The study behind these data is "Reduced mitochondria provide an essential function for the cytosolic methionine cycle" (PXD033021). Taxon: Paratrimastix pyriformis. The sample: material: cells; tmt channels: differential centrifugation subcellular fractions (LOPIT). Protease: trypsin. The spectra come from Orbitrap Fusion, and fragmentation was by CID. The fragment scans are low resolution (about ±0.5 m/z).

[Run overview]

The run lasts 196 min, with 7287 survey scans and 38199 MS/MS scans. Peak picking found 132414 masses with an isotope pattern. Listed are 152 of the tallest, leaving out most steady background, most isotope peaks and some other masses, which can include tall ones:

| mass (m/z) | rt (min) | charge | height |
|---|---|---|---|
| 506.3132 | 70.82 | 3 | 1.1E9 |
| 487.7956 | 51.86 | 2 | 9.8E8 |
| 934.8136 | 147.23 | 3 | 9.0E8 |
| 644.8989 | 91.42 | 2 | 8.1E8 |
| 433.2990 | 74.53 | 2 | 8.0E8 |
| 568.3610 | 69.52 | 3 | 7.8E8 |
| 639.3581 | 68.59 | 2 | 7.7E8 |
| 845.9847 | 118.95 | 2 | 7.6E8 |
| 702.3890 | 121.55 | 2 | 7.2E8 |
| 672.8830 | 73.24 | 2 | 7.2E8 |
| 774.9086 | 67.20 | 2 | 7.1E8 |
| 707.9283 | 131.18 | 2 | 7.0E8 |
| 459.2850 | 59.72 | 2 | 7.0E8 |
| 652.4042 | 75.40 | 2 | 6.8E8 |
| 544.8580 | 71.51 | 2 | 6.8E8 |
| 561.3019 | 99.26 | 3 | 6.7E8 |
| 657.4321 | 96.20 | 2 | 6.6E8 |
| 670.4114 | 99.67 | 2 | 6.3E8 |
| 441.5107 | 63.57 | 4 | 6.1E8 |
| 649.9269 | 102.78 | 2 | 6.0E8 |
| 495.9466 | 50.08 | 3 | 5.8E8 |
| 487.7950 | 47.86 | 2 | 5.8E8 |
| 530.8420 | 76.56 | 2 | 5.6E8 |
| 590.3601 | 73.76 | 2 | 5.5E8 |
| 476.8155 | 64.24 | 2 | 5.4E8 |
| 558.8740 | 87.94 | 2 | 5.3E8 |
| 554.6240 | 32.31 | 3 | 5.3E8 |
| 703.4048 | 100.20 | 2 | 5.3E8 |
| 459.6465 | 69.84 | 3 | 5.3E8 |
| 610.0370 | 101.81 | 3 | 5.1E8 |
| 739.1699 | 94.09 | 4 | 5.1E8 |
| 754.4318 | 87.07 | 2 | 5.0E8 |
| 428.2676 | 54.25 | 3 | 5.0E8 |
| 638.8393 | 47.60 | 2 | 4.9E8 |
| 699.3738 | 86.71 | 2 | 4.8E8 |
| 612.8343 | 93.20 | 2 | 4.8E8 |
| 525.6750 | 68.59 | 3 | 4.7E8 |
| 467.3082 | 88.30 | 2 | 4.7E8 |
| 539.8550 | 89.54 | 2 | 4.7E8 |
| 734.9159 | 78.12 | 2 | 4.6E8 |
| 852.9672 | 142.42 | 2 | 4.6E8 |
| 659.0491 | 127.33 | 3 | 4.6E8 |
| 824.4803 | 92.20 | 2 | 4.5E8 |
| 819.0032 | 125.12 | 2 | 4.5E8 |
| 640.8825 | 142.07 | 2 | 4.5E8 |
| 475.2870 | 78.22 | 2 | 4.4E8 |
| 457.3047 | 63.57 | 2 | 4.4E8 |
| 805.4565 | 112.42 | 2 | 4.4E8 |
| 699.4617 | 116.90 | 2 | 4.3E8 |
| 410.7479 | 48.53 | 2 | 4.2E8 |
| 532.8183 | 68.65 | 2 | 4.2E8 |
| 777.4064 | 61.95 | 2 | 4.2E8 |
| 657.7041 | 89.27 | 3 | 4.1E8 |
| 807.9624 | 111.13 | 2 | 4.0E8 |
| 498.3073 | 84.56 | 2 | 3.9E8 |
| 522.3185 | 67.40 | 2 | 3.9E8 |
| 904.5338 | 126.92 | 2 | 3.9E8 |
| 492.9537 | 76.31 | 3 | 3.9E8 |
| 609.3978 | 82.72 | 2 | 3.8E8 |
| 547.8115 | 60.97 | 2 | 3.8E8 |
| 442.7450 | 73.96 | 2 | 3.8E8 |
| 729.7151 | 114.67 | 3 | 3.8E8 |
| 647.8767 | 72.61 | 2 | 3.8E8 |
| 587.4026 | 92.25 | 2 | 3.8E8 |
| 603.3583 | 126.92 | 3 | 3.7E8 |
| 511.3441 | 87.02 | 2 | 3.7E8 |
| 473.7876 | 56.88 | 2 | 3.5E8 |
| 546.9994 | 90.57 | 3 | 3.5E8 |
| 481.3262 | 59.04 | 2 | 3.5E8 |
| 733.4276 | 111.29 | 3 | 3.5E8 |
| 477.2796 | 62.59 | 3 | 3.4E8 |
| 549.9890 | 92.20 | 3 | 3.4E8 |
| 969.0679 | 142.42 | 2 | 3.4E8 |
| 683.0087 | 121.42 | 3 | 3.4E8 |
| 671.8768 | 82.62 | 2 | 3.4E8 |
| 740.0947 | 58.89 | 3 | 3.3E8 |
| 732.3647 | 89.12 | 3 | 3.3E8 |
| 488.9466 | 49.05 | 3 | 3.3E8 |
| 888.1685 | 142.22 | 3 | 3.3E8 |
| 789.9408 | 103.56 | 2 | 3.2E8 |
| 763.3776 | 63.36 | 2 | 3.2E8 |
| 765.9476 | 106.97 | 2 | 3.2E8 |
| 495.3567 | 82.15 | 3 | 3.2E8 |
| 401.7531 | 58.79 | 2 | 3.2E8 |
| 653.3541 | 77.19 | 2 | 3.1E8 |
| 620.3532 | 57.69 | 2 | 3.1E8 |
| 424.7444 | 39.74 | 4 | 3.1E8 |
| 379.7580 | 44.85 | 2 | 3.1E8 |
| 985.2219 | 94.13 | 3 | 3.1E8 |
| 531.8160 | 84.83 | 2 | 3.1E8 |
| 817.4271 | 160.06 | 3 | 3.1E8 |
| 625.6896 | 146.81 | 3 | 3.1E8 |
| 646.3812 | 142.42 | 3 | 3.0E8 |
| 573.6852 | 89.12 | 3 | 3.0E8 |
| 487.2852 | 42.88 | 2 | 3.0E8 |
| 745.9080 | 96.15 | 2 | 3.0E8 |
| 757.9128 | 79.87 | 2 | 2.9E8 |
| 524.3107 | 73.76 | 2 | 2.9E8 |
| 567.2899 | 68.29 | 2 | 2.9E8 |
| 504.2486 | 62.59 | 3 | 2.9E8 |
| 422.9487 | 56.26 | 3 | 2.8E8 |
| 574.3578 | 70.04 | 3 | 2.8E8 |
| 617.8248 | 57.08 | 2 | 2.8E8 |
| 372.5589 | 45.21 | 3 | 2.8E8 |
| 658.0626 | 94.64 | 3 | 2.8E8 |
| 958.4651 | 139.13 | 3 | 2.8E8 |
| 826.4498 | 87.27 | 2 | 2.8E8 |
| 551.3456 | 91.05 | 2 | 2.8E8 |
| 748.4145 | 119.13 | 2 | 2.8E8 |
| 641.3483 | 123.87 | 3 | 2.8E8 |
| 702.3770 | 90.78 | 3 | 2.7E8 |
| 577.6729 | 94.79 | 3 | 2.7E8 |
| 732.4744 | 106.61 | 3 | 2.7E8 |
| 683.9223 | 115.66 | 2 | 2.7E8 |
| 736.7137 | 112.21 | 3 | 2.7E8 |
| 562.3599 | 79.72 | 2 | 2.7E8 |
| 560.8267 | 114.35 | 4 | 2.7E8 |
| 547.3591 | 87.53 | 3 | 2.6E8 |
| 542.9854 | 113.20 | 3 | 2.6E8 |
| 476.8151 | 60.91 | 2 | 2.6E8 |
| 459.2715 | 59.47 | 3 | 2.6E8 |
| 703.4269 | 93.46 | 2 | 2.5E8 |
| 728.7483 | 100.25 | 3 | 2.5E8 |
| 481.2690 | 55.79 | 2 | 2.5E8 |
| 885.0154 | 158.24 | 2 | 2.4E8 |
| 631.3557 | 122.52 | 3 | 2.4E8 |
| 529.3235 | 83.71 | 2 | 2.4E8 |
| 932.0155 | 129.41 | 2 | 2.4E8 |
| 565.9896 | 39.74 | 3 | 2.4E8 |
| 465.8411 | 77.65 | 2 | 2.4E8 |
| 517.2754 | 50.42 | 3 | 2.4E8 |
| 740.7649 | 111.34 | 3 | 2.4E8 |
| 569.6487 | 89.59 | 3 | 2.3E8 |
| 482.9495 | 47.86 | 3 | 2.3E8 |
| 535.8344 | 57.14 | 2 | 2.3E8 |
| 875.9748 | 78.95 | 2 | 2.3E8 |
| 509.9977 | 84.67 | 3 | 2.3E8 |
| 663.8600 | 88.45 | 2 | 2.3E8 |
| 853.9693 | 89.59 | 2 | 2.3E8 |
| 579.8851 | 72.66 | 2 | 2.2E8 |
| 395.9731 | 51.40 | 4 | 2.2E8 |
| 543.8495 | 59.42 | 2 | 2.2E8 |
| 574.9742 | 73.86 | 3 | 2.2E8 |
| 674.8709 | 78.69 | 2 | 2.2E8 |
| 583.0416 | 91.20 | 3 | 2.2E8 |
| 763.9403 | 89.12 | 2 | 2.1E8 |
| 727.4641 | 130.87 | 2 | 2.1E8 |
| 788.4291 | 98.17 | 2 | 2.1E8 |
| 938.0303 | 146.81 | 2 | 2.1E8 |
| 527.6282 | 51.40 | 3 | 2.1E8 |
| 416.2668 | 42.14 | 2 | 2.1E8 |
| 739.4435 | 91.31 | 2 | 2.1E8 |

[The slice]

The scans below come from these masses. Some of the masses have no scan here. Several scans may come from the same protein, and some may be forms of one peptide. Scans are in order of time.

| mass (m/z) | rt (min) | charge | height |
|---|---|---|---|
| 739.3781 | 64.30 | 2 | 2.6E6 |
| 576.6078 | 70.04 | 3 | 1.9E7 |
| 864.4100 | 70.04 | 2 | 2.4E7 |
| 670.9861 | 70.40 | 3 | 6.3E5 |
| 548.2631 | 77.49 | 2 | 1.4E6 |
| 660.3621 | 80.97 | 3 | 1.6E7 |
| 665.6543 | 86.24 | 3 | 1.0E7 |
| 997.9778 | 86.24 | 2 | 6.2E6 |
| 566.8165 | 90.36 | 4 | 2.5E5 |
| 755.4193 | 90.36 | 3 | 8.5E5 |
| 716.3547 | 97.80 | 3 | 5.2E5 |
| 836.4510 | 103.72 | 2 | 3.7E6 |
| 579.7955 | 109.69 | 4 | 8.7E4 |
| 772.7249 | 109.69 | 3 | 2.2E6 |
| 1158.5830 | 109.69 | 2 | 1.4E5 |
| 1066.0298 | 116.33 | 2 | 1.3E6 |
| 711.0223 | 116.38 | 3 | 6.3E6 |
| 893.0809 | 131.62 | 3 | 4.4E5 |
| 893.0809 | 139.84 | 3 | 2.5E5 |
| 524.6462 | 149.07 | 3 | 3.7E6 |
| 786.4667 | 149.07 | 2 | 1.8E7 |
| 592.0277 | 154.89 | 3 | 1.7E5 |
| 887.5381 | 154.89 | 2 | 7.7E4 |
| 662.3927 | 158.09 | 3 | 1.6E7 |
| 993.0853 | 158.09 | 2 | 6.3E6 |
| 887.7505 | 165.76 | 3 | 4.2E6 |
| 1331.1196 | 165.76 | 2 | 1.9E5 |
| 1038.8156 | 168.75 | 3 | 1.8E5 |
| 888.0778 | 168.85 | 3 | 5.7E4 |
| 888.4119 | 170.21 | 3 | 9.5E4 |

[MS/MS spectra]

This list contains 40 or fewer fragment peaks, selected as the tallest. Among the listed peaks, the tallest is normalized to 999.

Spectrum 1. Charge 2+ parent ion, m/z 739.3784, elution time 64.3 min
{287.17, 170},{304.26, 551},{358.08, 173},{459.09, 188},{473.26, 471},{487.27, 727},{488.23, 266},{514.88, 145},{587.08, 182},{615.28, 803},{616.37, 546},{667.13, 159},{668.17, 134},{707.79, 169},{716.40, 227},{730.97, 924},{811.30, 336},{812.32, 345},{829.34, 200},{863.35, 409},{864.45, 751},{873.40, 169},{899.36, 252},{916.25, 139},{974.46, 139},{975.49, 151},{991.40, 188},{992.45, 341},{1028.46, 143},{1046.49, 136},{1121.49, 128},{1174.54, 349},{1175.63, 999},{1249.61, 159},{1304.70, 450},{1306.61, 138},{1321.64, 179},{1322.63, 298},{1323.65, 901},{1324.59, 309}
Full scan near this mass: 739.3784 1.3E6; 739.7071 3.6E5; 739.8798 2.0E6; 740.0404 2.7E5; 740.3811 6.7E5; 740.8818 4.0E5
Interpretation: (tmt)-GAEQPVSFEER, probability 99%
Protein: E3 ubiquitin-protein ligase HERC2 (PAPYR_6903, A0ABQ8UH86)
What each peak is:
{287.17, 170} <b1>,{304.26, 551} <y2>,{358.08, 173} <b2>,{459.09, 188} <a3>,{473.26, 471} <unassigned>,{487.27, 727} <b3>,{488.23, 266} <b3 M+1>,{514.88, 145} <unassigned>,{587.08, 182} <unassigned>,{615.28, 803} <b4>,{616.37, 546} <unassigned>,{667.13, 159} <y5>,{668.17, 134} <unassigned>,{707.79, 169} <unassigned>,{716.40, 227} <unassigned>,{730.97, 924} <unassigned>,{811.30, 336} <b6>,{812.32, 345} <unassigned>,{829.34, 200} <unassigned>,{863.35, 409} <y7>,{864.45, 751} <unassigned>,{873.40, 169} <unassigned>,{899.36, 252} <unassigned>,{916.25, 139} <unassigned>,{974.46, 139} <y8-NH3>,{975.49, 151} <unassigned>,{991.40, 188} <y8>,{992.45, 341} <unassigned>,{1028.46, 143} <b8-NH3>,{1046.49, 136} <unassigned>,{1121.49, 128} <unassigned>,{1174.54, 349} <b9>,{1175.63, 999} <unassigned>,{1249.61, 159} <unassigned>,{1304.70, 450} <unassigned>,{1306.61, 138} <unassigned>,{1321.64, 179} <unassigned>,{1322.63, 298} <unassigned>,{1323.65, 901} <unassigned>,{1324.59, 309} <unassigned>

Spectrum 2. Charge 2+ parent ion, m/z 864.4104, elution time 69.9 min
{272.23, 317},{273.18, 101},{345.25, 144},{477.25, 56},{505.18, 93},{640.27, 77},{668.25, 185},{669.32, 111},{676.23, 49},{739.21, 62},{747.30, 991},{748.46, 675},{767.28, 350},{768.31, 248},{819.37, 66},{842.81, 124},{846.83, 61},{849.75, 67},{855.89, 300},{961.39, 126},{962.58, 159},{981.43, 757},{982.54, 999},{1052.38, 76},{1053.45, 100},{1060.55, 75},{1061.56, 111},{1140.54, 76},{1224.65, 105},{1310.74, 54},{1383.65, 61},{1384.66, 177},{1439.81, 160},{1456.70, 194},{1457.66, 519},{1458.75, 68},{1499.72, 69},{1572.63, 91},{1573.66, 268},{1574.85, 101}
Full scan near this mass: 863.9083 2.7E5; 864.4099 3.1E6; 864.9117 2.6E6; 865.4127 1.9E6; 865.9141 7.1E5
Interpretation: (tmt)-DC(cam)YVVDASSTEPR, probability 99%
Protein: E3 ubiquitin-protein ligase HERC2 (PAPYR_6903, A0ABQ8UH86)
What each peak is:
{272.23, 317} <y2>,{273.18, 101} <unassigned>,{345.25, 144} <b1>,{477.25, 56} <a2>,{505.18, 93} <b2>,{640.27, 77} <a3>,{668.25, 185} <b3>,{669.32, 111} <unassigned>,{676.23, 49} <y6>,{739.21, 62} <a4>,{747.30, 991} <y7>,{748.46, 675} <unassigned>,{767.28, 350} <b4>,{768.31, 248} <unassigned>,{819.37, 66} <unassigned>,{842.81, 124} <unassigned>,{846.83, 61} <unassigned>,{849.75, 67} <unassigned>,{855.89, 300} <unassigned>,{961.39, 126} <y9>,{962.58, 159} <unassigned>,{981.43, 757} <b6>,{982.54, 999} <unassigned>,{1052.38, 76} <b7>,{1053.45, 100} <unassigned>,{1060.55, 75} <y10>,{1061.56, 111} <unassigned>,{1140.54, 76} <unassigned>,{1224.65, 105} <unassigned>,{1310.74, 54} <unassigned>,{1383.65, 61} <y12>,{1384.66, 177} <unassigned>,{1439.81, 160} <unassigned>,{1456.70, 194} <b11>,{1457.66, 519} <unassigned>,{1458.75, 68} <unassigned>,{1499.72, 69} <unassigned>,{1572.63, 91} <unassigned>,{1573.66, 268} <unassigned>,{1574.85, 101} <unassigned>

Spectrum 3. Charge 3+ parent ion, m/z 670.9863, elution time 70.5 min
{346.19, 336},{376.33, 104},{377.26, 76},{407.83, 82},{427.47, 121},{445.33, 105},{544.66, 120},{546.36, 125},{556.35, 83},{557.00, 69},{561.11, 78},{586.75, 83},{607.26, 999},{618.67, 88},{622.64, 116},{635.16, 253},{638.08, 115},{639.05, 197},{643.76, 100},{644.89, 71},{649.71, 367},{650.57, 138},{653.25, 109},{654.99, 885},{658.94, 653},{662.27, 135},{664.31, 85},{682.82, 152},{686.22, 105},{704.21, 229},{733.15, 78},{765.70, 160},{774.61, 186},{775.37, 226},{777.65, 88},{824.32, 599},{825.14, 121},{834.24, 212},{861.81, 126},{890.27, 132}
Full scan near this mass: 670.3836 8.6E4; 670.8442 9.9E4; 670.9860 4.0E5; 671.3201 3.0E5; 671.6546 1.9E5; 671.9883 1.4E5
Interpretation: (tmt)-M(ox)LDAVDC(cam)EQGTTVGGGR, probability 90%
Protein: serine--tRNA ligase (PAPYR_8621, A0ABQ8UAB9)
What each peak is:
{346.19, 336} <y4>,{376.33, 104} <unassigned>,{377.26, 76} <unassigned>,{407.83, 82} <unassigned>,{427.47, 121} <unassigned>,{445.33, 105} <y5>,{544.66, 120} <unassigned>,{546.36, 125} <y6>,{556.35, 83} <unassigned>,{557.00, 69} <unassigned>,{561.11, 78} <y11^2>,{586.75, 83} <unassigned>,{607.26, 999} <unassigned>,{618.67, 88} <y12^2>,{622.64, 116} <unassigned>,{635.16, 253} <unassigned>,{638.08, 115} <unassigned>,{639.05, 197} <unassigned>,{643.76, 100} <unassigned>,{644.89, 71} <unassigned>,{649.71, 367} <unassigned>,{650.57, 138} <unassigned>,{653.25, 109} <unassigned>,{654.99, 885} <unassigned>,{658.94, 653} <unassigned>,{662.27, 135} <unassigned>,{664.31, 85} <unassigned>,{682.82, 152} <b10^2>,{686.22, 105} <unassigned>,{704.21, 229} <y8 or y14^2>,{733.15, 78} <b11^2>,{765.70, 160} <unassigned>,{774.61, 186} <unassigned>,{775.37, 226} <b5>,{777.65, 88} <unassigned>,{824.32, 599} <b13-H2O^2>,{825.14, 121} <unassigned>,{834.24, 212} <unassigned>,{861.81, 126} <b14^2>,{890.27, 132} <b6 or b15^2>

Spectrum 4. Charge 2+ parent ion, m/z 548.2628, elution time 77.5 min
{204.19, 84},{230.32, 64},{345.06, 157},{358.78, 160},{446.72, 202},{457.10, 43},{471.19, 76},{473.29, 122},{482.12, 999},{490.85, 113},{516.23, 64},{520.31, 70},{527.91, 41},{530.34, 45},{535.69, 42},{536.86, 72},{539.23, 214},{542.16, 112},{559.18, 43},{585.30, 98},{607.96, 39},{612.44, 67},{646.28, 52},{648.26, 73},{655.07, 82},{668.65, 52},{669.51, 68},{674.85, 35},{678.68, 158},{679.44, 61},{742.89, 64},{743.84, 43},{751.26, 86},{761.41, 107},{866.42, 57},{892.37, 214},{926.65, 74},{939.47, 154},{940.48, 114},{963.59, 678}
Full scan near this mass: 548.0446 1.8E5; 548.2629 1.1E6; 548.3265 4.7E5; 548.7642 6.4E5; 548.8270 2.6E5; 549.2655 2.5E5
Interpretation: (tmt)-ESLSDMAN, probability 99%
Protein: E3 ubiquitin-protein ligase HERC2 (PAPYR_6903, A0ABQ8UH86)
What each peak is:
{204.19, 84} <y2>,{230.32, 64} <unassigned>,{345.06, 157} <unassigned>,{358.78, 160} <unassigned>,{446.72, 202} <unassigned>,{457.10, 43} <unassigned>,{471.19, 76} <unassigned>,{473.29, 122} <unassigned>,{482.12, 999} <unassigned>,{490.85, 113} <unassigned>,{516.23, 64} <unassigned>,{520.31, 70} <y5-NH3>,{527.91, 41} <unassigned>,{530.34, 45} <unassigned>,{535.69, 42} <unassigned>,{536.86, 72} <unassigned>,{539.23, 214} <p-H2O^2>,{542.16, 112} <unassigned>,{559.18, 43} <b3>,{585.30, 98} <unassigned>,{607.96, 39} <unassigned>,{612.44, 67} <unassigned>,{646.28, 52} <b4>,{648.26, 73} <unassigned>,{655.07, 82} <unassigned>,{668.65, 52} <unassigned>,{669.51, 68} <unassigned>,{674.85, 35} <unassigned>,{678.68, 158} <unassigned>,{679.44, 61} <unassigned>,{742.89, 64} <unassigned>,{743.84, 43} <unassigned>,{751.26, 86} <unassigned>,{761.41, 107} <b5>,{866.42, 57} <unassigned>,{892.37, 214} <b6>,{926.65, 74} <unassigned>,{939.47, 154} <unassigned>,{940.48, 114} <unassigned>,{963.59, 678} <b7>

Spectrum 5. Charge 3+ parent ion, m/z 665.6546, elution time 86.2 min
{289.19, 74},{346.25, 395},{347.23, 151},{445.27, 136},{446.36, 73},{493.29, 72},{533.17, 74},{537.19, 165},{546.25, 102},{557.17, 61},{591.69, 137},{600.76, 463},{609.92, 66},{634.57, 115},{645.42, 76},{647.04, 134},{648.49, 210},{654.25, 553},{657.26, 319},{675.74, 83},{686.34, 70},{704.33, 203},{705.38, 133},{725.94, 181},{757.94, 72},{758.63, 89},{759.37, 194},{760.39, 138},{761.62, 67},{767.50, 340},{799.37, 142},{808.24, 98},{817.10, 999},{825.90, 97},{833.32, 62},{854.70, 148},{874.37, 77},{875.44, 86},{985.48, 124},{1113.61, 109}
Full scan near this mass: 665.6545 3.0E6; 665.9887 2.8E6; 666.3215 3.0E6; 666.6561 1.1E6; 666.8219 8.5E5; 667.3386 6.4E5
Relative to scan 3, the neutral mass is about 16.00 Da lighter. Recurring here: that scan's y4, y5 and y6. Moved by the same mass: that scan's b5 to 759.37.
Interpretation: (tmt)-MLDAVDC(cam)EQGTTVGGGR, probability 99%
Protein: serine--tRNA ligase (PAPYR_8621, A0ABQ8UAB9)
What each peak is:
{289.19, 74} <y3>,{346.25, 395} <y4>,{347.23, 151} <unassigned>,{445.27, 136} <y5>,{446.36, 73} <unassigned>,{493.29, 72} <unassigned>,{533.17, 74} <unassigned>,{537.19, 165} <unassigned>,{546.25, 102} <y6>,{557.17, 61} <unassigned>,{591.69, 137} <unassigned>,{600.76, 463} <unassigned>,{609.92, 66} <y12-H2O^2>,{634.57, 115} <unassigned>,{645.42, 76} <unassigned>,{647.04, 134} <unassigned>,{648.49, 210} <unassigned>,{654.25, 553} <unassigned>,{657.26, 319} <unassigned>,{675.74, 83} <unassigned>,{686.34, 70} <y8-H2O>,{704.33, 203} <y8>,{705.38, 133} <unassigned>,{725.94, 181} <unassigned>,{757.94, 72} <unassigned>,{758.63, 89} <unassigned>,{759.37, 194} <b5>,{760.39, 138} <unassigned>,{761.62, 67} <unassigned>,{767.50, 340} <unassigned>,{799.37, 142} <unassigned>,{808.24, 98} <unassigned>,{817.10, 999} <unassigned>,{825.90, 97} <unassigned>,{833.32, 62} <unassigned>,{854.70, 148} <unassigned>,{874.37, 77} <b6>,{875.44, 86} <unassigned>,{985.48, 124} <unassigned>,{1113.61, 109} <unassigned>

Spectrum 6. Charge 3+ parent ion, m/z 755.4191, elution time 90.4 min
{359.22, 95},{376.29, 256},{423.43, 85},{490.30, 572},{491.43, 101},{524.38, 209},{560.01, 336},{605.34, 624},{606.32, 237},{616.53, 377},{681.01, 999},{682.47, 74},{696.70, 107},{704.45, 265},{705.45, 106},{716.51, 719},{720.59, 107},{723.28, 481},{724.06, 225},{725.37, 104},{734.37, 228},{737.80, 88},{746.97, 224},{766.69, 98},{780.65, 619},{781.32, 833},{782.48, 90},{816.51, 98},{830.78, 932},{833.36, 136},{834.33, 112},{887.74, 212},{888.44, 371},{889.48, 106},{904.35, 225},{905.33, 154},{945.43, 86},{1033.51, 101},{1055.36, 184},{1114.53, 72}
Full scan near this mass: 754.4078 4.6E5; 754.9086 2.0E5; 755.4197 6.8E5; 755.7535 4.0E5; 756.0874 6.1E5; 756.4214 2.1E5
Interpretation: (tmt)-EK(tmt)EMAALEAEVN(deam)NK(tmt), probability 95% / (tmt)-EK(tmt)EMAALEAEVNN(deam)K(tmt), probability 5%
Protein: serine--tRNA ligase (PAPYR_8621, A0ABQ8UAB9)
What each peak is (top candidate):
{359.22, 95} <b1>,{376.29, 256} <y1>,{423.43, 85} <b3^2>,{490.30, 572} <y2>,{491.43, 101} <y2 M+1>,{524.38, 209} <b5^2>,{560.01, 336} <b6^2>,{605.34, 624} <y3>,{606.32, 237} <y3 M+1>,{616.53, 377} <b7^2>,{681.01, 999} <b8^2>,{682.47, 74} <unassigned>,{696.70, 107} <unassigned>,{704.45, 265} <y4>,{705.45, 106} <y4 M+1>,{716.51, 719} <b2 or b9^2>,{720.59, 107} <unassigned>,{723.28, 481} <unassigned>,{724.06, 225} <unassigned>,{725.37, 104} <unassigned>,{734.37, 228} <unassigned>,{737.80, 88} <unassigned>,{746.97, 224} <unassigned>,{766.69, 98} <unassigned>,{780.65, 619} <unassigned>,{781.32, 833} <b10^2>,{782.48, 90} <unassigned>,{816.51, 98} <y5-NH3>,{830.78, 932} <b11^2>,{833.36, 136} <y5>,{834.33, 112} <unassigned>,{887.74, 212} <unassigned>,{888.44, 371} <b12^2>,{889.48, 106} <unassigned>,{904.35, 225} <y6>,{905.33, 154} <y6 M+1>,{945.43, 86} <unassigned>,{1033.51, 101} <y7>,{1055.36, 184} <unassigned>,{1114.53, 72} <unassigned>

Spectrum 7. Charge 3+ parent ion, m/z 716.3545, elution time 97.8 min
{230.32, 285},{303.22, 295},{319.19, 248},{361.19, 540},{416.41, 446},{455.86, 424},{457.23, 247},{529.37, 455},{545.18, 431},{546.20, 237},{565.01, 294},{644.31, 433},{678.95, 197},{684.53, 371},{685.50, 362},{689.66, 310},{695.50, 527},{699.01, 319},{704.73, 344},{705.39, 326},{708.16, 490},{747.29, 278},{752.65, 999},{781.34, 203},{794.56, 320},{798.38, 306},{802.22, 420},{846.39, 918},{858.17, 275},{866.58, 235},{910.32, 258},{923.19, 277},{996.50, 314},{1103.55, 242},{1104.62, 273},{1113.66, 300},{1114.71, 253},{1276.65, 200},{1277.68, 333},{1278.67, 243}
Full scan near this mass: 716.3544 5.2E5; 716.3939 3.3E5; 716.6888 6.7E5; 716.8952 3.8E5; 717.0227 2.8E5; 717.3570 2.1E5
Interpretation: (tmt)-MPPPEEFANNM(ox)VEIQR, probability 90%
Protein: E3 ubiquitin-protein ligase HERC2 (PAPYR_6903, A0ABQ8UH86)
What each peak is:
{230.32, 285} <unassigned>,{303.22, 295} <y2>,{319.19, 248} <unassigned>,{361.19, 540} <b1>,{416.41, 446} <y3>,{455.86, 424} <unassigned>,{457.23, 247} <unassigned>,{529.37, 455} <unassigned>,{545.18, 431} <y4>,{546.20, 237} <unassigned>,{565.01, 294} <b8^2>,{644.31, 433} <y5>,{678.95, 197} <b10^2>,{684.53, 371} <unassigned>,{685.50, 362} <unassigned>,{689.66, 310} <unassigned>,{695.50, 527} <unassigned>,{699.01, 319} <unassigned>,{704.73, 344} <unassigned>,{705.39, 326} <unassigned>,{708.16, 490} <unassigned>,{747.29, 278} <unassigned>,{752.65, 999} <b11^2>,{781.34, 203} <b5>,{794.56, 320} <unassigned>,{798.38, 306} <unassigned>,{802.22, 420} <b12^2>,{846.39, 918} <unassigned>,{858.17, 275} <unassigned>,{866.58, 235} <b13^2>,{910.32, 258} <b6>,{923.19, 277} <b14^2>,{996.50, 314} <unassigned>,{1103.55, 242} <unassigned>,{1104.62, 273} <unassigned>,{1113.66, 300} <unassigned>,{1114.71, 253} <unassigned>,{1276.65, 200} <unassigned>,{1277.68, 333} <unassigned>,{1278.67, 243} <unassigned>

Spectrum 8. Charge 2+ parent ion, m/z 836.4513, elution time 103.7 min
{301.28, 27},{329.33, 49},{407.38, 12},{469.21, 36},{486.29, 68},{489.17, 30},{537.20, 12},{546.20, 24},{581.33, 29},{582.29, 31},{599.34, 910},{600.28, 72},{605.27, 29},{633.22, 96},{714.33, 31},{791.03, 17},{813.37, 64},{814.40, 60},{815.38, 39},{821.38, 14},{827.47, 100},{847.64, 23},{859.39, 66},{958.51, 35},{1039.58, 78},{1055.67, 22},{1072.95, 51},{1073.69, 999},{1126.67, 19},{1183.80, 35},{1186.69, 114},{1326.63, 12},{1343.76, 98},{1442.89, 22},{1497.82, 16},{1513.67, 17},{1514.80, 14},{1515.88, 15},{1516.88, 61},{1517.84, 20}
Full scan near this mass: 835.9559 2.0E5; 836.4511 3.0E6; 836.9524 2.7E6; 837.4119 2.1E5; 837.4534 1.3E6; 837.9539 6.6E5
Interpretation: (tmt)-VC(cam)GSPEVDIPTLR, probability 99%
Protein: E3 ubiquitin-protein ligase HERC2 (PAPYR_6903, A0ABQ8UH86)
What each peak is:
{301.28, 27} <a1>,{329.33, 49} <b1>,{407.38, 12} <unassigned>,{469.21, 36} <y4-NH3>,{486.29, 68} <y4>,{489.17, 30} <b2>,{537.20, 12} <unassigned>,{546.20, 24} <b3>,{581.33, 29} <y5-H2O>,{582.29, 31} <y5-NH3>,{599.34, 910} <y5>,{600.28, 72} <y5 M+1>,{605.27, 29} <a4>,{633.22, 96} <b4>,{714.33, 31} <y6>,{791.03, 17} <unassigned>,{813.37, 64} <y7>,{814.40, 60} <unassigned>,{815.38, 39} <unassigned>,{821.38, 14} <unassigned>,{827.47, 100} <p-H2O^2>,{847.64, 23} <unassigned>,{859.39, 66} <b6>,{958.51, 35} <b7>,{1039.58, 78} <y9>,{1055.67, 22} <b8-H2O>,{1072.95, 51} <unassigned>,{1073.69, 999} <b8>,{1126.67, 19} <unassigned>,{1183.80, 35} <y11>,{1186.69, 114} <b9>,{1326.63, 12} <y12-NH3>,{1343.76, 98} <y12>,{1442.89, 22} <unassigned>,{1497.82, 16} <b12>,{1513.67, 17} <unassigned>,{1514.80, 14} <unassigned>,{1515.88, 15} <unassigned>,{1516.88, 61} <unassigned>,{1517.84, 20} <unassigned>

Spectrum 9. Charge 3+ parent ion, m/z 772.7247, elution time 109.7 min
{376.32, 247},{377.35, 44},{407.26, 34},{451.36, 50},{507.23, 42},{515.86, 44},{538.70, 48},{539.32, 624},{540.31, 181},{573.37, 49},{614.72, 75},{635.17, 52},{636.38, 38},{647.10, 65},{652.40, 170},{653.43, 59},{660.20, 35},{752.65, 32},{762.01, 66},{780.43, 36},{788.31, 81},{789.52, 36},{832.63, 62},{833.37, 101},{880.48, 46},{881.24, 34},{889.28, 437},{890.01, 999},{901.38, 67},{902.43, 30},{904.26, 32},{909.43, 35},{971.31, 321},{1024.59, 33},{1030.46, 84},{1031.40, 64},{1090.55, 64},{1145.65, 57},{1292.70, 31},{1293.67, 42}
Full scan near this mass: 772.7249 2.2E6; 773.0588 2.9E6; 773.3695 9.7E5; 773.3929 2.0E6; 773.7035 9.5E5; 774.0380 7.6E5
Interpretation: (tmt)-AQC(cam)AQLEDFDEQLYK(tmt), probability 99%
Protein: serine--tRNA ligase (PAPYR_8621, A0ABQ8UAB9)
What each peak is:
{376.32, 247} <y1>,{377.35, 44} <y1 M+1>,{407.26, 34} <unassigned>,{451.36, 50} <unassigned>,{507.23, 42} <unassigned>,{515.86, 44} <b7^2>,{538.70, 48} <unassigned>,{539.32, 624} <y2>,{540.31, 181} <y2 M+1>,{573.37, 49} <b8^2>,{614.72, 75} <unassigned>,{635.17, 52} <unassigned>,{636.38, 38} <unassigned>,{647.10, 65} <unassigned>,{652.40, 170} <y3>,{653.43, 59} <y3 M+1>,{660.20, 35} <b4>,{752.65, 32} <unassigned>,{762.01, 66} <unassigned>,{780.43, 36} <y4>,{788.31, 81} <b5>,{789.52, 36} <unassigned>,{832.63, 62} <unassigned>,{833.37, 101} <b12^2>,{880.48, 46} <b13-H2O^2>,{881.24, 34} <unassigned>,{889.28, 437} <b13^2>,{890.01, 999} <unassigned>,{901.38, 67} <b6>,{902.43, 30} <b6 M+1>,{904.26, 32} <unassigned>,{909.43, 35} <y5>,{971.31, 321} <b14^2>,{1024.59, 33} <y6>,{1030.46, 84} <b7>,{1031.40, 64} <b7 M+1>,{1090.55, 64} <unassigned>,{1145.65, 57} <b8>,{1292.70, 31} <b9>,{1293.67, 42} <unassigned>

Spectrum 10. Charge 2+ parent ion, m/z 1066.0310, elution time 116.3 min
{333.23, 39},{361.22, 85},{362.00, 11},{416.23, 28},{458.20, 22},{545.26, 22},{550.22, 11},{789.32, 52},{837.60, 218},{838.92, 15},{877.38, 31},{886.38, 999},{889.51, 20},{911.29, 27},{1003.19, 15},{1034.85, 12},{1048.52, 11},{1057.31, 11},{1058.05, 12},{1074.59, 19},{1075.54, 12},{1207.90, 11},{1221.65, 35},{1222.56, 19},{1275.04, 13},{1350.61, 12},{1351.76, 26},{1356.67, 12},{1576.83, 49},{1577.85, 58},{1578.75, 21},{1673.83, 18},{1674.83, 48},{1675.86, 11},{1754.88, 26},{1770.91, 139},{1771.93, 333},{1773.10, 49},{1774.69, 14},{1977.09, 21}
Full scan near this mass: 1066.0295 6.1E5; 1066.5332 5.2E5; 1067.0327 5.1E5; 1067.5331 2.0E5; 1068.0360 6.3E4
Compared with scan 7, the neutral mass is about 15.99 Da lighter. Recurring here: scan 7's b1, y3 and y4.
Interpretation: (tmt)-MPPPEEFANNMVEIQR, probability 99%
Protein: E3 ubiquitin-protein ligase HERC2 (PAPYR_6903, A0ABQ8UH86)
What each peak is:
{333.23, 39} <a1>,{361.22, 85} <b1>,{362.00, 11} <unassigned>,{416.23, 28} <y3>,{458.20, 22} <b2>,{545.26, 22} <y4>,{550.22, 11} <unassigned>,{789.32, 52} <y13^2>,{837.60, 218} <y14^2>,{838.92, 15} <unassigned>,{877.38, 31} <unassigned>,{886.38, 999} <y15^2>,{889.51, 20} <y7>,{911.29, 27} <unassigned>,{1003.19, 15} <unassigned>,{1034.85, 12} <unassigned>,{1048.52, 11} <unassigned>,{1057.31, 11} <unassigned>,{1058.05, 12} <unassigned>,{1074.59, 19} <unassigned>,{1075.54, 12} <unassigned>,{1207.90, 11} <unassigned>,{1221.65, 35} <y10>,{1222.56, 19} <y10 M+1>,{1275.04, 13} <unassigned>,{1350.61, 12} <unassigned>,{1351.76, 26} <unassigned>,{1356.67, 12} <b10>,{1576.83, 49} <y13>,{1577.85, 58} <y13 M+1>,{1578.75, 21} <unassigned>,{1673.83, 18} <unassigned>,{1674.83, 48} <unassigned>,{1675.86, 11} <unassigned>,{1754.88, 26} <unassigned>,{1770.91, 139} <y15>,{1771.93, 333} <unassigned>,{1773.10, 49} <unassigned>,{1774.69, 14} <unassigned>,{1977.09, 21} <unassigned>

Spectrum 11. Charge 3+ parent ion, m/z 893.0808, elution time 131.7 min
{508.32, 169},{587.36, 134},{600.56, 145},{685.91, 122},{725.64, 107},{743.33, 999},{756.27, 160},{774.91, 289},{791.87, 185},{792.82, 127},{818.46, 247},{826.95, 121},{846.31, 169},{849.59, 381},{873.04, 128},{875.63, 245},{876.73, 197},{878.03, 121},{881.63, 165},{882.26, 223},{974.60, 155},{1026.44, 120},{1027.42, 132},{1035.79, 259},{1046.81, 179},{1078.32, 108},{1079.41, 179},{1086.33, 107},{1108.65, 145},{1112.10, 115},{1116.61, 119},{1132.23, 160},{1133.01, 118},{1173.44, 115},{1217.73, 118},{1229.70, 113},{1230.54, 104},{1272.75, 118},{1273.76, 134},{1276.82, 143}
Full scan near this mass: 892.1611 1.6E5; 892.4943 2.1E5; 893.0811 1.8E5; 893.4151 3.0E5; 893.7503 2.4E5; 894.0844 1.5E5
Interpretation: (tmt)-QNPENTIFVQMM(ox)DQFTSMDR, probability 50% / (tmt)-QNPENTIFVQM(ox)MDQFTSMDR, probability 35% / anything else, probability 15%
Protein: E3 ubiquitin-protein ligase HERC2 (PAPYR_6903, A0ABQ8UH86)
What each peak is (top candidate):
{508.32, 169} <y4>,{587.36, 134} <unassigned>,{600.56, 145} <unassigned>,{685.91, 122} <unassigned>,{725.64, 107} <unassigned>,{743.33, 999} <unassigned>,{756.27, 160} <y6>,{774.91, 289} <unassigned>,{791.87, 185} <unassigned>,{792.82, 127} <unassigned>,{818.46, 247} <unassigned>,{826.95, 121} <unassigned>,{846.31, 169} <unassigned>,{849.59, 381} <unassigned>,{873.04, 128} <unassigned>,{875.63, 245} <unassigned>,{876.73, 197} <unassigned>,{878.03, 121} <unassigned>,{881.63, 165} <unassigned>,{882.26, 223} <unassigned>,{974.60, 155} <unassigned>,{1026.44, 120} <unassigned>,{1027.42, 132} <unassigned>,{1035.79, 259} <unassigned>,{1046.81, 179} <unassigned>,{1078.32, 108} <unassigned>,{1079.41, 179} <unassigned>,{1086.33, 107} <unassigned>,{1108.65, 145} <unassigned>,{1112.10, 115} <unassigned>,{1116.61, 119} <unassigned>,{1132.23, 160} <unassigned>,{1133.01, 118} <unassigned>,{1173.44, 115} <b8>,{1217.73, 118} <unassigned>,{1229.70, 113} <unassigned>,{1230.54, 104} <unassigned>,{1272.75, 118} <b9>,{1273.76, 134} <unassigned>,{1276.82, 143} <unassigned>

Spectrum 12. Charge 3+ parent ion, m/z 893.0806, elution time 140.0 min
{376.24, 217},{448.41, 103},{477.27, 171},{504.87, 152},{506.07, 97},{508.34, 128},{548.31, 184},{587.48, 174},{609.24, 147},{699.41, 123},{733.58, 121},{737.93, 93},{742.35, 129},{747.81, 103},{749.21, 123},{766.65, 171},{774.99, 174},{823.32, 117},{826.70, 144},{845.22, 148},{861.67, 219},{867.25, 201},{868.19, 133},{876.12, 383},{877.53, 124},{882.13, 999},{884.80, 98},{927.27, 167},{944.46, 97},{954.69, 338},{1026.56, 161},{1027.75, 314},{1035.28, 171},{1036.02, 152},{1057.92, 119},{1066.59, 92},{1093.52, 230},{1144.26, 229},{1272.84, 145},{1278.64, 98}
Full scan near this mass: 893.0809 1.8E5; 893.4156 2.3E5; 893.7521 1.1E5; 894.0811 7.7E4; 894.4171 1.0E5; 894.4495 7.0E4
Interpretation: (tmt)-QNPENTIFVQMM(ox)DQFTSMDR, probability 60% / (tmt)-QNPENTIFVQM(ox)MDQFTSMDR, probability 30%
Protein: E3 ubiquitin-protein ligase HERC2 (PAPYR_6903, A0ABQ8UH86)
What each peak is (top candidate):
{376.24, 217} <unassigned>,{448.41, 103} <unassigned>,{477.27, 171} <unassigned>,{504.87, 152} <unassigned>,{506.07, 97} <unassigned>,{508.34, 128} <y4>,{548.31, 184} <unassigned>,{587.48, 174} <unassigned>,{609.24, 147} <y5>,{699.41, 123} <unassigned>,{733.58, 121} <unassigned>,{737.93, 93} <unassigned>,{742.35, 129} <unassigned>,{747.81, 103} <unassigned>,{749.21, 123} <unassigned>,{766.65, 171} <b11^2>,{774.99, 174} <unassigned>,{823.32, 117} <unassigned>,{826.70, 144} <y13^2>,{845.22, 148} <unassigned>,{861.67, 219} <unassigned>,{867.25, 201} <unassigned>,{868.19, 133} <unassigned>,{876.12, 383} <unassigned>,{877.53, 124} <unassigned>,{882.13, 999} <unassigned>,{884.80, 98} <unassigned>,{927.27, 167} <unassigned>,{944.46, 97} <unassigned>,{954.69, 338} <unassigned>,{1026.56, 161} <b7>,{1027.75, 314} <unassigned>,{1035.28, 171} <b15^2>,{1036.02, 152} <unassigned>,{1057.92, 119} <unassigned>,{1066.59, 92} <unassigned>,{1093.52, 230} <unassigned>,{1144.26, 229} <unassigned>,{1272.84, 145} <b9>,{1278.64, 98} <unassigned>

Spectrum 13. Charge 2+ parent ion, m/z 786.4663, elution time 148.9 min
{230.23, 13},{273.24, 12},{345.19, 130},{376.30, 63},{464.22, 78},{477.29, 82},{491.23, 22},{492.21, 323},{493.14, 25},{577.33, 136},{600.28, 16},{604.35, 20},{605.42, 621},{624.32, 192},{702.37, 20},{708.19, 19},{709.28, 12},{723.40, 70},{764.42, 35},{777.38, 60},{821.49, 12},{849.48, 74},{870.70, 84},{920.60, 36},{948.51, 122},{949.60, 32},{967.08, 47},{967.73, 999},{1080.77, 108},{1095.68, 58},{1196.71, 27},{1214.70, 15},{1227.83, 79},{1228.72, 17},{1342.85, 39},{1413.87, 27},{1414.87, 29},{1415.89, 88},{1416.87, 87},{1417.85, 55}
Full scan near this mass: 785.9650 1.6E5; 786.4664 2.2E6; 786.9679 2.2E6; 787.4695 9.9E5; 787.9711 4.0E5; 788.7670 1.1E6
Interpretation: (tmt)-DFLPFVFTK(tmt), probability 99%
Protein: serine--tRNA ligase (PAPYR_8621, A0ABQ8UAB9)
What each peak is:
{230.23, 13} <unassigned>,{273.24, 12} <unassigned>,{345.19, 130} <b1>,{376.30, 63} <y1>,{464.22, 78} <a2>,{477.29, 82} <y2>,{491.23, 22} <unassigned>,{492.21, 323} <b2>,{493.14, 25} <b2 M+1>,{577.33, 136} <a3>,{600.28, 16} <unassigned>,{604.35, 20} <unassigned>,{605.42, 621} <b3>,{624.32, 192} <y3>,{702.37, 20} <b4>,{708.19, 19} <unassigned>,{709.28, 12} <unassigned>,{723.40, 70} <y4>,{764.42, 35} <unassigned>,{777.38, 60} <p-H2O^2>,{821.49, 12} <unassigned>,{849.48, 74} <b5>,{870.70, 84} <y5>,{920.60, 36} <a6>,{948.51, 122} <b6>,{949.60, 32} <unassigned>,{967.08, 47} <unassigned>,{967.73, 999} <y6>,{1080.77, 108} <y7>,{1095.68, 58} <b7>,{1196.71, 27} <b8>,{1214.70, 15} <unassigned>,{1227.83, 79} <y8>,{1228.72, 17} <y8 M+1>,{1342.85, 39} <unassigned>,{1413.87, 27} <unassigned>,{1414.87, 29} <unassigned>,{1415.89, 88} <unassigned>,{1416.87, 87} <unassigned>,{1417.85, 55} <unassigned>

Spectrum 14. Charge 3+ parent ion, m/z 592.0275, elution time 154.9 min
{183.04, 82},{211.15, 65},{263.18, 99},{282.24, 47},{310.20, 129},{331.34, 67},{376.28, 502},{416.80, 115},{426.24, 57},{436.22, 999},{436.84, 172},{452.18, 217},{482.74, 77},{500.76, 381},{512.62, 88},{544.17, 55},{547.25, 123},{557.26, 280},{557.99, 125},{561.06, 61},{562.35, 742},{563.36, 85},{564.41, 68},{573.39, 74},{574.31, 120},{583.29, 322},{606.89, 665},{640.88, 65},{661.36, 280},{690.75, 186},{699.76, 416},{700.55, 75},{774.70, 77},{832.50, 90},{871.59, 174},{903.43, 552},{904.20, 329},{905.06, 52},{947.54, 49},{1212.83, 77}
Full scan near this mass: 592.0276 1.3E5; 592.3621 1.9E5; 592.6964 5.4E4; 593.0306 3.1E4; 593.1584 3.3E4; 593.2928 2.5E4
Interpretation: (tmt)-FNLDLAPIVWK(tmt), probability 99%
Protein: E3 ubiquitin-protein ligase HERC2 (PAPYR_6903, A0ABQ8UH86)
What each peak is:
{183.04, 82} <unassigned>,{211.15, 65} <unassigned>,{263.18, 99} <unassigned>,{282.24, 47} <unassigned>,{310.20, 129} <unassigned>,{331.34, 67} <y3^2>,{376.28, 502} <y1>,{416.80, 115} <b5^2>,{426.24, 57} <unassigned>,{436.22, 999} <y5^2>,{436.84, 172} <unassigned>,{452.18, 217} <b6^2>,{482.74, 77} <unassigned>,{500.76, 381} <b7^2>,{512.62, 88} <unassigned>,{544.17, 55} <unassigned>,{547.25, 123} <unassigned>,{557.26, 280} <b8^2>,{557.99, 125} <unassigned>,{561.06, 61} <unassigned>,{562.35, 742} <y2>,{563.36, 85} <y2 M+1>,{564.41, 68} <unassigned>,{573.39, 74} <unassigned>,{574.31, 120} <unassigned>,{583.29, 322} <unassigned>,{606.89, 665} <b9^2>,{640.88, 65} <unassigned>,{661.36, 280} <y3>,{690.75, 186} <unassigned>,{699.76, 416} <y10^2 or b10^2>,{700.55, 75} <unassigned>,{774.70, 77} <y4>,{832.50, 90} <b5>,{871.59, 174} <y5>,{903.43, 552} <b6>,{904.20, 329} <unassigned>,{905.06, 52} <unassigned>,{947.54, 49} <unassigned>,{1212.83, 77} <b9>

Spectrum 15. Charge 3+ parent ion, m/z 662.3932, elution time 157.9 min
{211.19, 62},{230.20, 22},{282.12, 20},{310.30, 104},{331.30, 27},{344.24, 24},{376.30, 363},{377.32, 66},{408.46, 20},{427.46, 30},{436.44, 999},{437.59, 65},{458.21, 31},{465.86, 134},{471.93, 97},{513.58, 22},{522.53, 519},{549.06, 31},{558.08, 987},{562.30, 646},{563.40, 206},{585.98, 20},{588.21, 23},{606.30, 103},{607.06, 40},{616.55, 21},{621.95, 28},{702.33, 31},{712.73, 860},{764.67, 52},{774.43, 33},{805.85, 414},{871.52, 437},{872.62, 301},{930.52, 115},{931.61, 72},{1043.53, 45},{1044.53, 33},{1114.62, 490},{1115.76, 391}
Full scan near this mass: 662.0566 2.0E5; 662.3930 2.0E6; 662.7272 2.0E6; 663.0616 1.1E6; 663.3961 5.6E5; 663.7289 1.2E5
Against scan 14, this peptide measures about 211.10 Da heavier. Shared peaks include that scan's y1, y2, y3^2, y4, y5 and y5^2. Moved by the same mass, divided by the ion's charge: scan 14's b5 to 1043.53 (b7 here), b5^2 to 522.53 (b7^2 here), b6 to 1114.62 (b8 here), b6^2 to 558.08 (b8^2 here), b7^2 to 606.30 (b9^2 here).
Interpretation: (tmt)-NPFNLDLAPIVWK(tmt), probability 99%
Protein: E3 ubiquitin-protein ligase HERC2 (PAPYR_6903, A0ABQ8UH86)
What each peak is:
{211.19, 62} <unassigned>,{230.20, 22} <unassigned>,{282.12, 20} <unassigned>,{310.30, 104} <unassigned>,{331.30, 27} <y3^2>,{344.24, 24} <b1>,{376.30, 363} <y1>,{377.32, 66} <y1 M+1>,{408.46, 20} <unassigned>,{427.46, 30} <unassigned>,{436.44, 999} <y5^2>,{437.59, 65} <unassigned>,{458.21, 31} <unassigned>,{465.86, 134} <b6^2>,{471.93, 97} <y6^2>,{513.58, 22} <unassigned>,{522.53, 519} <b7^2>,{549.06, 31} <unassigned>,{558.08, 987} <b8^2>,{562.30, 646} <y2>,{563.40, 206} <y2 M+1>,{585.98, 20} <y8^2>,{588.21, 23} <b3>,{606.30, 103} <b9^2>,{607.06, 40} <unassigned>,{616.55, 21} <unassigned>,{621.95, 28} <unassigned>,{702.33, 31} <b4>,{712.73, 860} <b11^2>,{764.67, 52} <unassigned>,{774.43, 33} <y4>,{805.85, 414} <b12^2>,{871.52, 437} <y5>,{872.62, 301} <y5 M+1>,{930.52, 115} <b6>,{931.61, 72} <b6 M+1>,{1043.53, 45} <b7>,{1044.53, 33} <b7 M+1>,{1114.62, 490} <b8>,{1115.76, 391} <b8 M+1>

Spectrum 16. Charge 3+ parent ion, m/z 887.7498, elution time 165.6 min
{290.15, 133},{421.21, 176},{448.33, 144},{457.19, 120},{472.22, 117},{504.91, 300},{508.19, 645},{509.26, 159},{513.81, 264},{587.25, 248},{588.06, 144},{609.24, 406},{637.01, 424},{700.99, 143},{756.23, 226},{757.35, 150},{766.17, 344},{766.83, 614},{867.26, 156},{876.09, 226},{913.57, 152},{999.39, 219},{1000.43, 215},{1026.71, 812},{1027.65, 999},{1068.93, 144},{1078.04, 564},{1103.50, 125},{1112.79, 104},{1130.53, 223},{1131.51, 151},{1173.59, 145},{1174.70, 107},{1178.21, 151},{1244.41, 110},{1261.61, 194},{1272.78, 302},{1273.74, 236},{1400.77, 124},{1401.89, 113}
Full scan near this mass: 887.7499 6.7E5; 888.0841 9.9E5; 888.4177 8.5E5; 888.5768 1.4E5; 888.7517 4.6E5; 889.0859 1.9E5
Interpretation: (tmt)-QNPENTIFVQMMDQFTSMDR, probability 99%
Protein: E3 ubiquitin-protein ligase HERC2 (PAPYR_6903, A0ABQ8UH86)
What each peak is:
{290.15, 133} <y2>,{421.21, 176} <y3>,{448.33, 144} <unassigned>,{457.19, 120} <unassigned>,{472.22, 117} <b2>,{504.91, 300} <unassigned>,{508.19, 645} <y4>,{509.26, 159} <y4 M+1>,{513.81, 264} <b7^2>,{587.25, 248} <unassigned>,{588.06, 144} <unassigned>,{609.24, 406} <y5>,{637.01, 424} <b9^2>,{700.99, 143} <b10^2>,{756.23, 226} <y6>,{757.35, 150} <unassigned>,{766.17, 344} <unassigned>,{766.83, 614} <b11^2>,{867.26, 156} <unassigned>,{876.09, 226} <unassigned>,{913.57, 152} <b6>,{999.39, 219} <y8>,{1000.43, 215} <unassigned>,{1026.71, 812} <b7>,{1027.65, 999} <unassigned>,{1068.93, 144} <unassigned>,{1078.04, 564} <unassigned>,{1103.50, 125} <unassigned>,{1112.79, 104} <unassigned>,{1130.53, 223} <y9>,{1131.51, 151} <y9 M+1>,{1173.59, 145} <b8>,{1174.70, 107} <b8 M+1>,{1178.21, 151} <unassigned>,{1244.41, 110} <b19^2>,{1261.61, 194} <y10>,{1272.78, 302} <b9>,{1273.74, 236} <b9 M+1>,{1400.77, 124} <b10>,{1401.89, 113} <b10 M+1>

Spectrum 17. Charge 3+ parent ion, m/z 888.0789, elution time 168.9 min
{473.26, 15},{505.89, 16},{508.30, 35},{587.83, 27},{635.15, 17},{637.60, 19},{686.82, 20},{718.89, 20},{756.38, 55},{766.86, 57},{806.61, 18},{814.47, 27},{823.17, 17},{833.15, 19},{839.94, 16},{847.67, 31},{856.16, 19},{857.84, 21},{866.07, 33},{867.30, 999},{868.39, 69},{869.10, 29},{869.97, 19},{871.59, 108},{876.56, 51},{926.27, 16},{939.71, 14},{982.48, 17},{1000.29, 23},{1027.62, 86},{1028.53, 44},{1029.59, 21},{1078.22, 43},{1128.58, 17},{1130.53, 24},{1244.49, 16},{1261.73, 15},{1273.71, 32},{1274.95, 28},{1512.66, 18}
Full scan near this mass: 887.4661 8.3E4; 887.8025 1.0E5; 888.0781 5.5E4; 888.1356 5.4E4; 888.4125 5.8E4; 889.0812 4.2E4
Interpretation: (tmt)-QN(deam)PENTIFVQMMDQFTSMDR, probability 50% / (tmt)-Q(deam)NPENTIFVQMMDQFTSMDR, probability 35% / anything else, probability 15%
Protein: E3 ubiquitin-protein ligase HERC2 (PAPYR_6903, A0ABQ8UH86)
What each peak is (top candidate):
{473.26, 15} <unassigned>,{505.89, 16} <unassigned>,{508.30, 35} <y4>,{587.83, 27} <b8^2>,{635.15, 17} <unassigned>,{637.60, 19} <unassigned>,{686.82, 20} <unassigned>,{718.89, 20} <unassigned>,{756.38, 55} <y6>,{766.86, 57} <b11^2>,{806.61, 18} <unassigned>,{814.47, 27} <unassigned>,{823.17, 17} <unassigned>,{833.15, 19} <unassigned>,{839.94, 16} <unassigned>,{847.67, 31} <unassigned>,{856.16, 19} <unassigned>,{857.84, 21} <unassigned>,{866.07, 33} <y14-H2O^2>,{867.30, 999} <y7-NH3>,{868.39, 69} <y7-NH3 M+1>,{869.10, 29} <unassigned>,{869.97, 19} <unassigned>,{871.59, 108} <unassigned>,{876.56, 51} <unassigned>,{926.27, 16} <unassigned>,{939.71, 14} <unassigned>,{982.48, 17} <unassigned>,{1000.29, 23} <unassigned>,{1027.62, 86} <b7>,{1028.53, 44} <b7 M+1>,{1029.59, 21} <unassigned>,{1078.22, 43} <b16^2>,{1128.58, 17} <unassigned>,{1130.53, 24} <y9>,{1244.49, 16} <unassigned>,{1261.73, 15} <unassigned>,{1273.71, 32} <b9>,{1274.95, 28} <unassigned>,{1512.66, 18} <unassigned>

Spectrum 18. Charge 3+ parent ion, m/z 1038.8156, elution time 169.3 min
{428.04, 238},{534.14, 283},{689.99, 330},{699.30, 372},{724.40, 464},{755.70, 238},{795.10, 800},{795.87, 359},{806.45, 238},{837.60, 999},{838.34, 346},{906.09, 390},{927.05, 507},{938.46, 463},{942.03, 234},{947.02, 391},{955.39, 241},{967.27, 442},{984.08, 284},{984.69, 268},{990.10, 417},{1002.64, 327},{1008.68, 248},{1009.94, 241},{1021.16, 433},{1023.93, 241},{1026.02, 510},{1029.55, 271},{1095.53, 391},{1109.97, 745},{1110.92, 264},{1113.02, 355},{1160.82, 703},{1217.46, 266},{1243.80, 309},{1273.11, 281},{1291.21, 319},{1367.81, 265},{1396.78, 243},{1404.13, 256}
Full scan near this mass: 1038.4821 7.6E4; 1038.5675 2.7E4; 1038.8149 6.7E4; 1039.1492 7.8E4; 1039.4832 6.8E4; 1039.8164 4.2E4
Interpretation: (tmt)-FLYAITQC(cam)TSIDNDFQATGGFEQEE selected as M+1, probability 85% / anything else, probability 15%
Protein: E3 ubiquitin-protein ligase HERC2 (PAPYR_6903, A0ABQ8UH86)
What each peak is:
{428.04, 238} <unassigned>,{534.14, 283} <y4>,{689.99, 330} <unassigned>,{699.30, 372} <unassigned>,{724.40, 464} <b4>,{755.70, 238} <unassigned>,{795.10, 800} <y7>,{795.87, 359} <unassigned>,{806.45, 238} <unassigned>,{837.60, 999} <b5>,{838.34, 346} <unassigned>,{906.09, 390} <unassigned>,{927.05, 507} <unassigned>,{938.46, 463} <b6>,{942.03, 234} <unassigned>,{947.02, 391} <unassigned>,{955.39, 241} <unassigned>,{967.27, 442} <y9>,{984.08, 284} <unassigned>,{984.69, 268} <unassigned>,{990.10, 417} <unassigned>,{1002.64, 327} <unassigned>,{1008.68, 248} <unassigned>,{1009.94, 241} <b15^2>,{1021.16, 433} <unassigned>,{1023.93, 241} <unassigned>,{1026.02, 510} <unassigned>,{1029.55, 271} <unassigned>,{1095.53, 391} <y10>,{1109.97, 745} <b17^2>,{1110.92, 264} <unassigned>,{1113.02, 355} <unassigned>,{1160.82, 703} <unassigned>,{1217.46, 266} <b20^2>,{1243.80, 309} <unassigned>,{1273.11, 281} <unassigned>,{1291.21, 319} <unassigned>,{1367.81, 265} <unassigned>,{1396.78, 243} <b10-H2O>,{1404.13, 256} <unassigned>

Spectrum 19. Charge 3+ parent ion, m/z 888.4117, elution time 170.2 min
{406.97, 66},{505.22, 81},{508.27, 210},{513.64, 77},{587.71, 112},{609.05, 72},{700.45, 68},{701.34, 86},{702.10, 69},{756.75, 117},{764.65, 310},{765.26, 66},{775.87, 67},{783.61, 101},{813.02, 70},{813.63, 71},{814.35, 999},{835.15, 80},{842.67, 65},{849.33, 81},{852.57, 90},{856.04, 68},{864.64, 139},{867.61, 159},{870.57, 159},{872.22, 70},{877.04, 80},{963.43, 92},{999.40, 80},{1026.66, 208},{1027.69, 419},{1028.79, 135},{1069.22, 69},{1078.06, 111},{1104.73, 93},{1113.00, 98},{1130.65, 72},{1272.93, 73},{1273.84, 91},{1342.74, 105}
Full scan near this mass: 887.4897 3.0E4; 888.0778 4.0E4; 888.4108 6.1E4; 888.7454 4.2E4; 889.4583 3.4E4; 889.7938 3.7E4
Interpretation: (tmt)-QNPEN(deam)TIFVQMMDQFTSMDR selected as M+1, probability 35% / (tmt)-QN(deam)PENTIFVQMMDQFTSMDR selected as M+1, probability 30% / (tmt)-Q(deam)NPENTIFVQMMDQFTSMDR selected as M+1, probability 5% / (tmt)-QNPENTIFVQ(deam)MMDQFTSMDR selected as M+1, probability 5% / anything else, probability 25%
Protein: E3 ubiquitin-protein ligase HERC2 (PAPYR_6903, A0ABQ8UH86), if the peptide is right
What each peak is (top candidate):
{406.97, 66} <unassigned>,{505.22, 81} <unassigned>,{508.27, 210} <y4>,{513.64, 77} <unassigned>,{587.71, 112} <unassigned>,{609.05, 72} <unassigned>,{700.45, 68} <unassigned>,{701.34, 86} <b10^2>,{702.10, 69} <unassigned>,{756.75, 117} <y6>,{764.65, 310} <unassigned>,{765.26, 66} <unassigned>,{775.87, 67} <unassigned>,{783.61, 101} <unassigned>,{813.02, 70} <unassigned>,{813.63, 71} <b5>,{814.35, 999} <unassigned>,{835.15, 80} <unassigned>,{842.67, 65} <unassigned>,{849.33, 81} <unassigned>,{852.57, 90} <unassigned>,{856.04, 68} <unassigned>,{864.64, 139} <unassigned>,{867.61, 159} <y7-NH3>,{870.57, 159} <unassigned>,{872.22, 70} <unassigned>,{877.04, 80} <unassigned>,{963.43, 92} <unassigned>,{999.40, 80} <y8>,{1026.66, 208} <unassigned>,{1027.69, 419} <b7 or b15^2>,{1028.79, 135} <unassigned>,{1069.22, 69} <b16-H2O^2>,{1078.06, 111} <b16^2>,{1104.73, 93} <unassigned>,{1113.00, 98} <unassigned>,{1130.65, 72} <y9>,{1272.93, 73} <unassigned>,{1273.84, 91} <b9>,{1342.74, 105} <unassigned>

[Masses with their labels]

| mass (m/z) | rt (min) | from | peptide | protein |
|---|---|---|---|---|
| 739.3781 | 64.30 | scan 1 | (tmt)-GAEQPVSFEER | E3 ubiquitin-protein ligase HERC2 (A0ABQ8UH86) |
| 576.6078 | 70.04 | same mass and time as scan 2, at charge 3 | (tmt)-DC(cam)YVVDASSTEPR | E3 ubiquitin-protein ligase HERC2 (A0ABQ8UH86) |
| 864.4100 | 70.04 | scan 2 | (tmt)-DC(cam)YVVDASSTEPR | E3 ubiquitin-protein ligase HERC2 (A0ABQ8UH86) |
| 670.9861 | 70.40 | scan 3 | (tmt)-M(ox)LDAVDC(cam)EQGTTVGGGR | serine--tRNA ligase (A0ABQ8UAB9) |
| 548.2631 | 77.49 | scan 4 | (tmt)-ESLSDMAN | E3 ubiquitin-protein ligase HERC2 (A0ABQ8UH86) |
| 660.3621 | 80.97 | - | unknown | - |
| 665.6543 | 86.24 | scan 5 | (tmt)-MLDAVDC(cam)EQGTTVGGGR | serine--tRNA ligase (A0ABQ8UAB9) |
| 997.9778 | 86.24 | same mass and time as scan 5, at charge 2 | (tmt)-MLDAVDC(cam)EQGTTVGGGR | serine--tRNA ligase (A0ABQ8UAB9) |
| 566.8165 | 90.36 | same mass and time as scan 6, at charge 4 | (tmt)-EK(tmt)EMAALEAEVN(deam)NK(tmt) (site uncertain) | serine--tRNA ligase (A0ABQ8UAB9) |
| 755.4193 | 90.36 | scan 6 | (tmt)-EK(tmt)EMAALEAEVN(deam)NK(tmt) (site uncertain) | serine--tRNA ligase (A0ABQ8UAB9) |
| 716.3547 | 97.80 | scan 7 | (tmt)-MPPPEEFANNM(ox)VEIQR | E3 ubiquitin-protein ligase HERC2 (A0ABQ8UH86) |
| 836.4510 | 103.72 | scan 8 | (tmt)-VC(cam)GSPEVDIPTLR | E3 ubiquitin-protein ligase HERC2 (A0ABQ8UH86) |
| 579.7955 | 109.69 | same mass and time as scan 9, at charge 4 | (tmt)-AQC(cam)AQLEDFDEQLYK(tmt) | serine--tRNA ligase (A0ABQ8UAB9) |
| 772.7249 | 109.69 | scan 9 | (tmt)-AQC(cam)AQLEDFDEQLYK(tmt) | serine--tRNA ligase (A0ABQ8UAB9) |
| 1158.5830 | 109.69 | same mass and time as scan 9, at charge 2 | (tmt)-AQC(cam)AQLEDFDEQLYK(tmt) | serine--tRNA ligase (A0ABQ8UAB9) |
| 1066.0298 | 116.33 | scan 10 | (tmt)-MPPPEEFANNMVEIQR | E3 ubiquitin-protein ligase HERC2 (A0ABQ8UH86) |
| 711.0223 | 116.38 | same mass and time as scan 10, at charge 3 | (tmt)-MPPPEEFANNMVEIQR | E3 ubiquitin-protein ligase HERC2 (A0ABQ8UH86) |
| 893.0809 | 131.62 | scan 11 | (tmt)-QNPENTIFVQMM(ox)DQFTSMDR (site uncertain) | E3 ubiquitin-protein ligase HERC2 (A0ABQ8UH86) |
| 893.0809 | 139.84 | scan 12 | (tmt)-QNPENTIFVQMM(ox)DQFTSMDR (site uncertain) | E3 ubiquitin-protein ligase HERC2 (A0ABQ8UH86) |
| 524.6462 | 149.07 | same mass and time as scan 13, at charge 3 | (tmt)-DFLPFVFTK(tmt) | serine--tRNA ligase (A0ABQ8UAB9) |
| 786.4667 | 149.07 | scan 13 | (tmt)-DFLPFVFTK(tmt) | serine--tRNA ligase (A0ABQ8UAB9) |
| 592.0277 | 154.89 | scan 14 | (tmt)-FNLDLAPIVWK(tmt) | E3 ubiquitin-protein ligase HERC2 (A0ABQ8UH86) |
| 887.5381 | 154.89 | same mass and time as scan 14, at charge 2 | (tmt)-FNLDLAPIVWK(tmt) | E3 ubiquitin-protein ligase HERC2 (A0ABQ8UH86) |
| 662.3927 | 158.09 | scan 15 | (tmt)-NPFNLDLAPIVWK(tmt) | E3 ubiquitin-protein ligase HERC2 (A0ABQ8UH86) |
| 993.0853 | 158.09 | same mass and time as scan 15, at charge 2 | (tmt)-NPFNLDLAPIVWK(tmt) | E3 ubiquitin-protein ligase HERC2 (A0ABQ8UH86) |
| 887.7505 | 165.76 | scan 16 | (tmt)-QNPENTIFVQMMDQFTSMDR | E3 ubiquitin-protein ligase HERC2 (A0ABQ8UH86) |
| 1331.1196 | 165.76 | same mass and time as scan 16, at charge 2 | (tmt)-QNPENTIFVQMMDQFTSMDR | E3 ubiquitin-protein ligase HERC2 (A0ABQ8UH86) |
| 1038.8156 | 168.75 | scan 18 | (tmt)-FLYAITQC(cam)TSIDNDFQATGGFEQEE selected as M+1 | E3 ubiquitin-protein ligase HERC2 (A0ABQ8UH86) |
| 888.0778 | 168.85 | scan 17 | (tmt)-QN(deam)PENTIFVQMMDQFTSMDR (site uncertain) | E3 ubiquitin-protein ligase HERC2 (A0ABQ8UH86) |
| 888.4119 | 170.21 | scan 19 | (tmt)-QNPEN(deam)TIFVQMMDQFTSMDR selected as M+1 (only a guess) | E3 ubiquitin-protein ligase HERC2 (A0ABQ8UH86), if the peptide is right |

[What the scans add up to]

- Scans 1, 2, 4, 7, 8, 10, 11, 12, 14, 15, 16, 17 and 18: 9 peptides of E3 ubiquitin-protein ligase HERC2 (PAPYR_6903, A0ABQ8UH86). These scans cover residues 3794-3813, 3842-3849, 3881-3893, 3956-3968, 4025-4035, 4082-4094, 4137-4152 and 4190-4214 of its 4214 residues. Scan 19 may belong here too.
- Scans 3, 5, 6, 9 and 13: 4 peptides of serine--tRNA ligase (PAPYR_8621, A0ABQ8UAB9). These scans cover residues 116-129, 177-193, 236-250 and 455-463 of its 519 residues.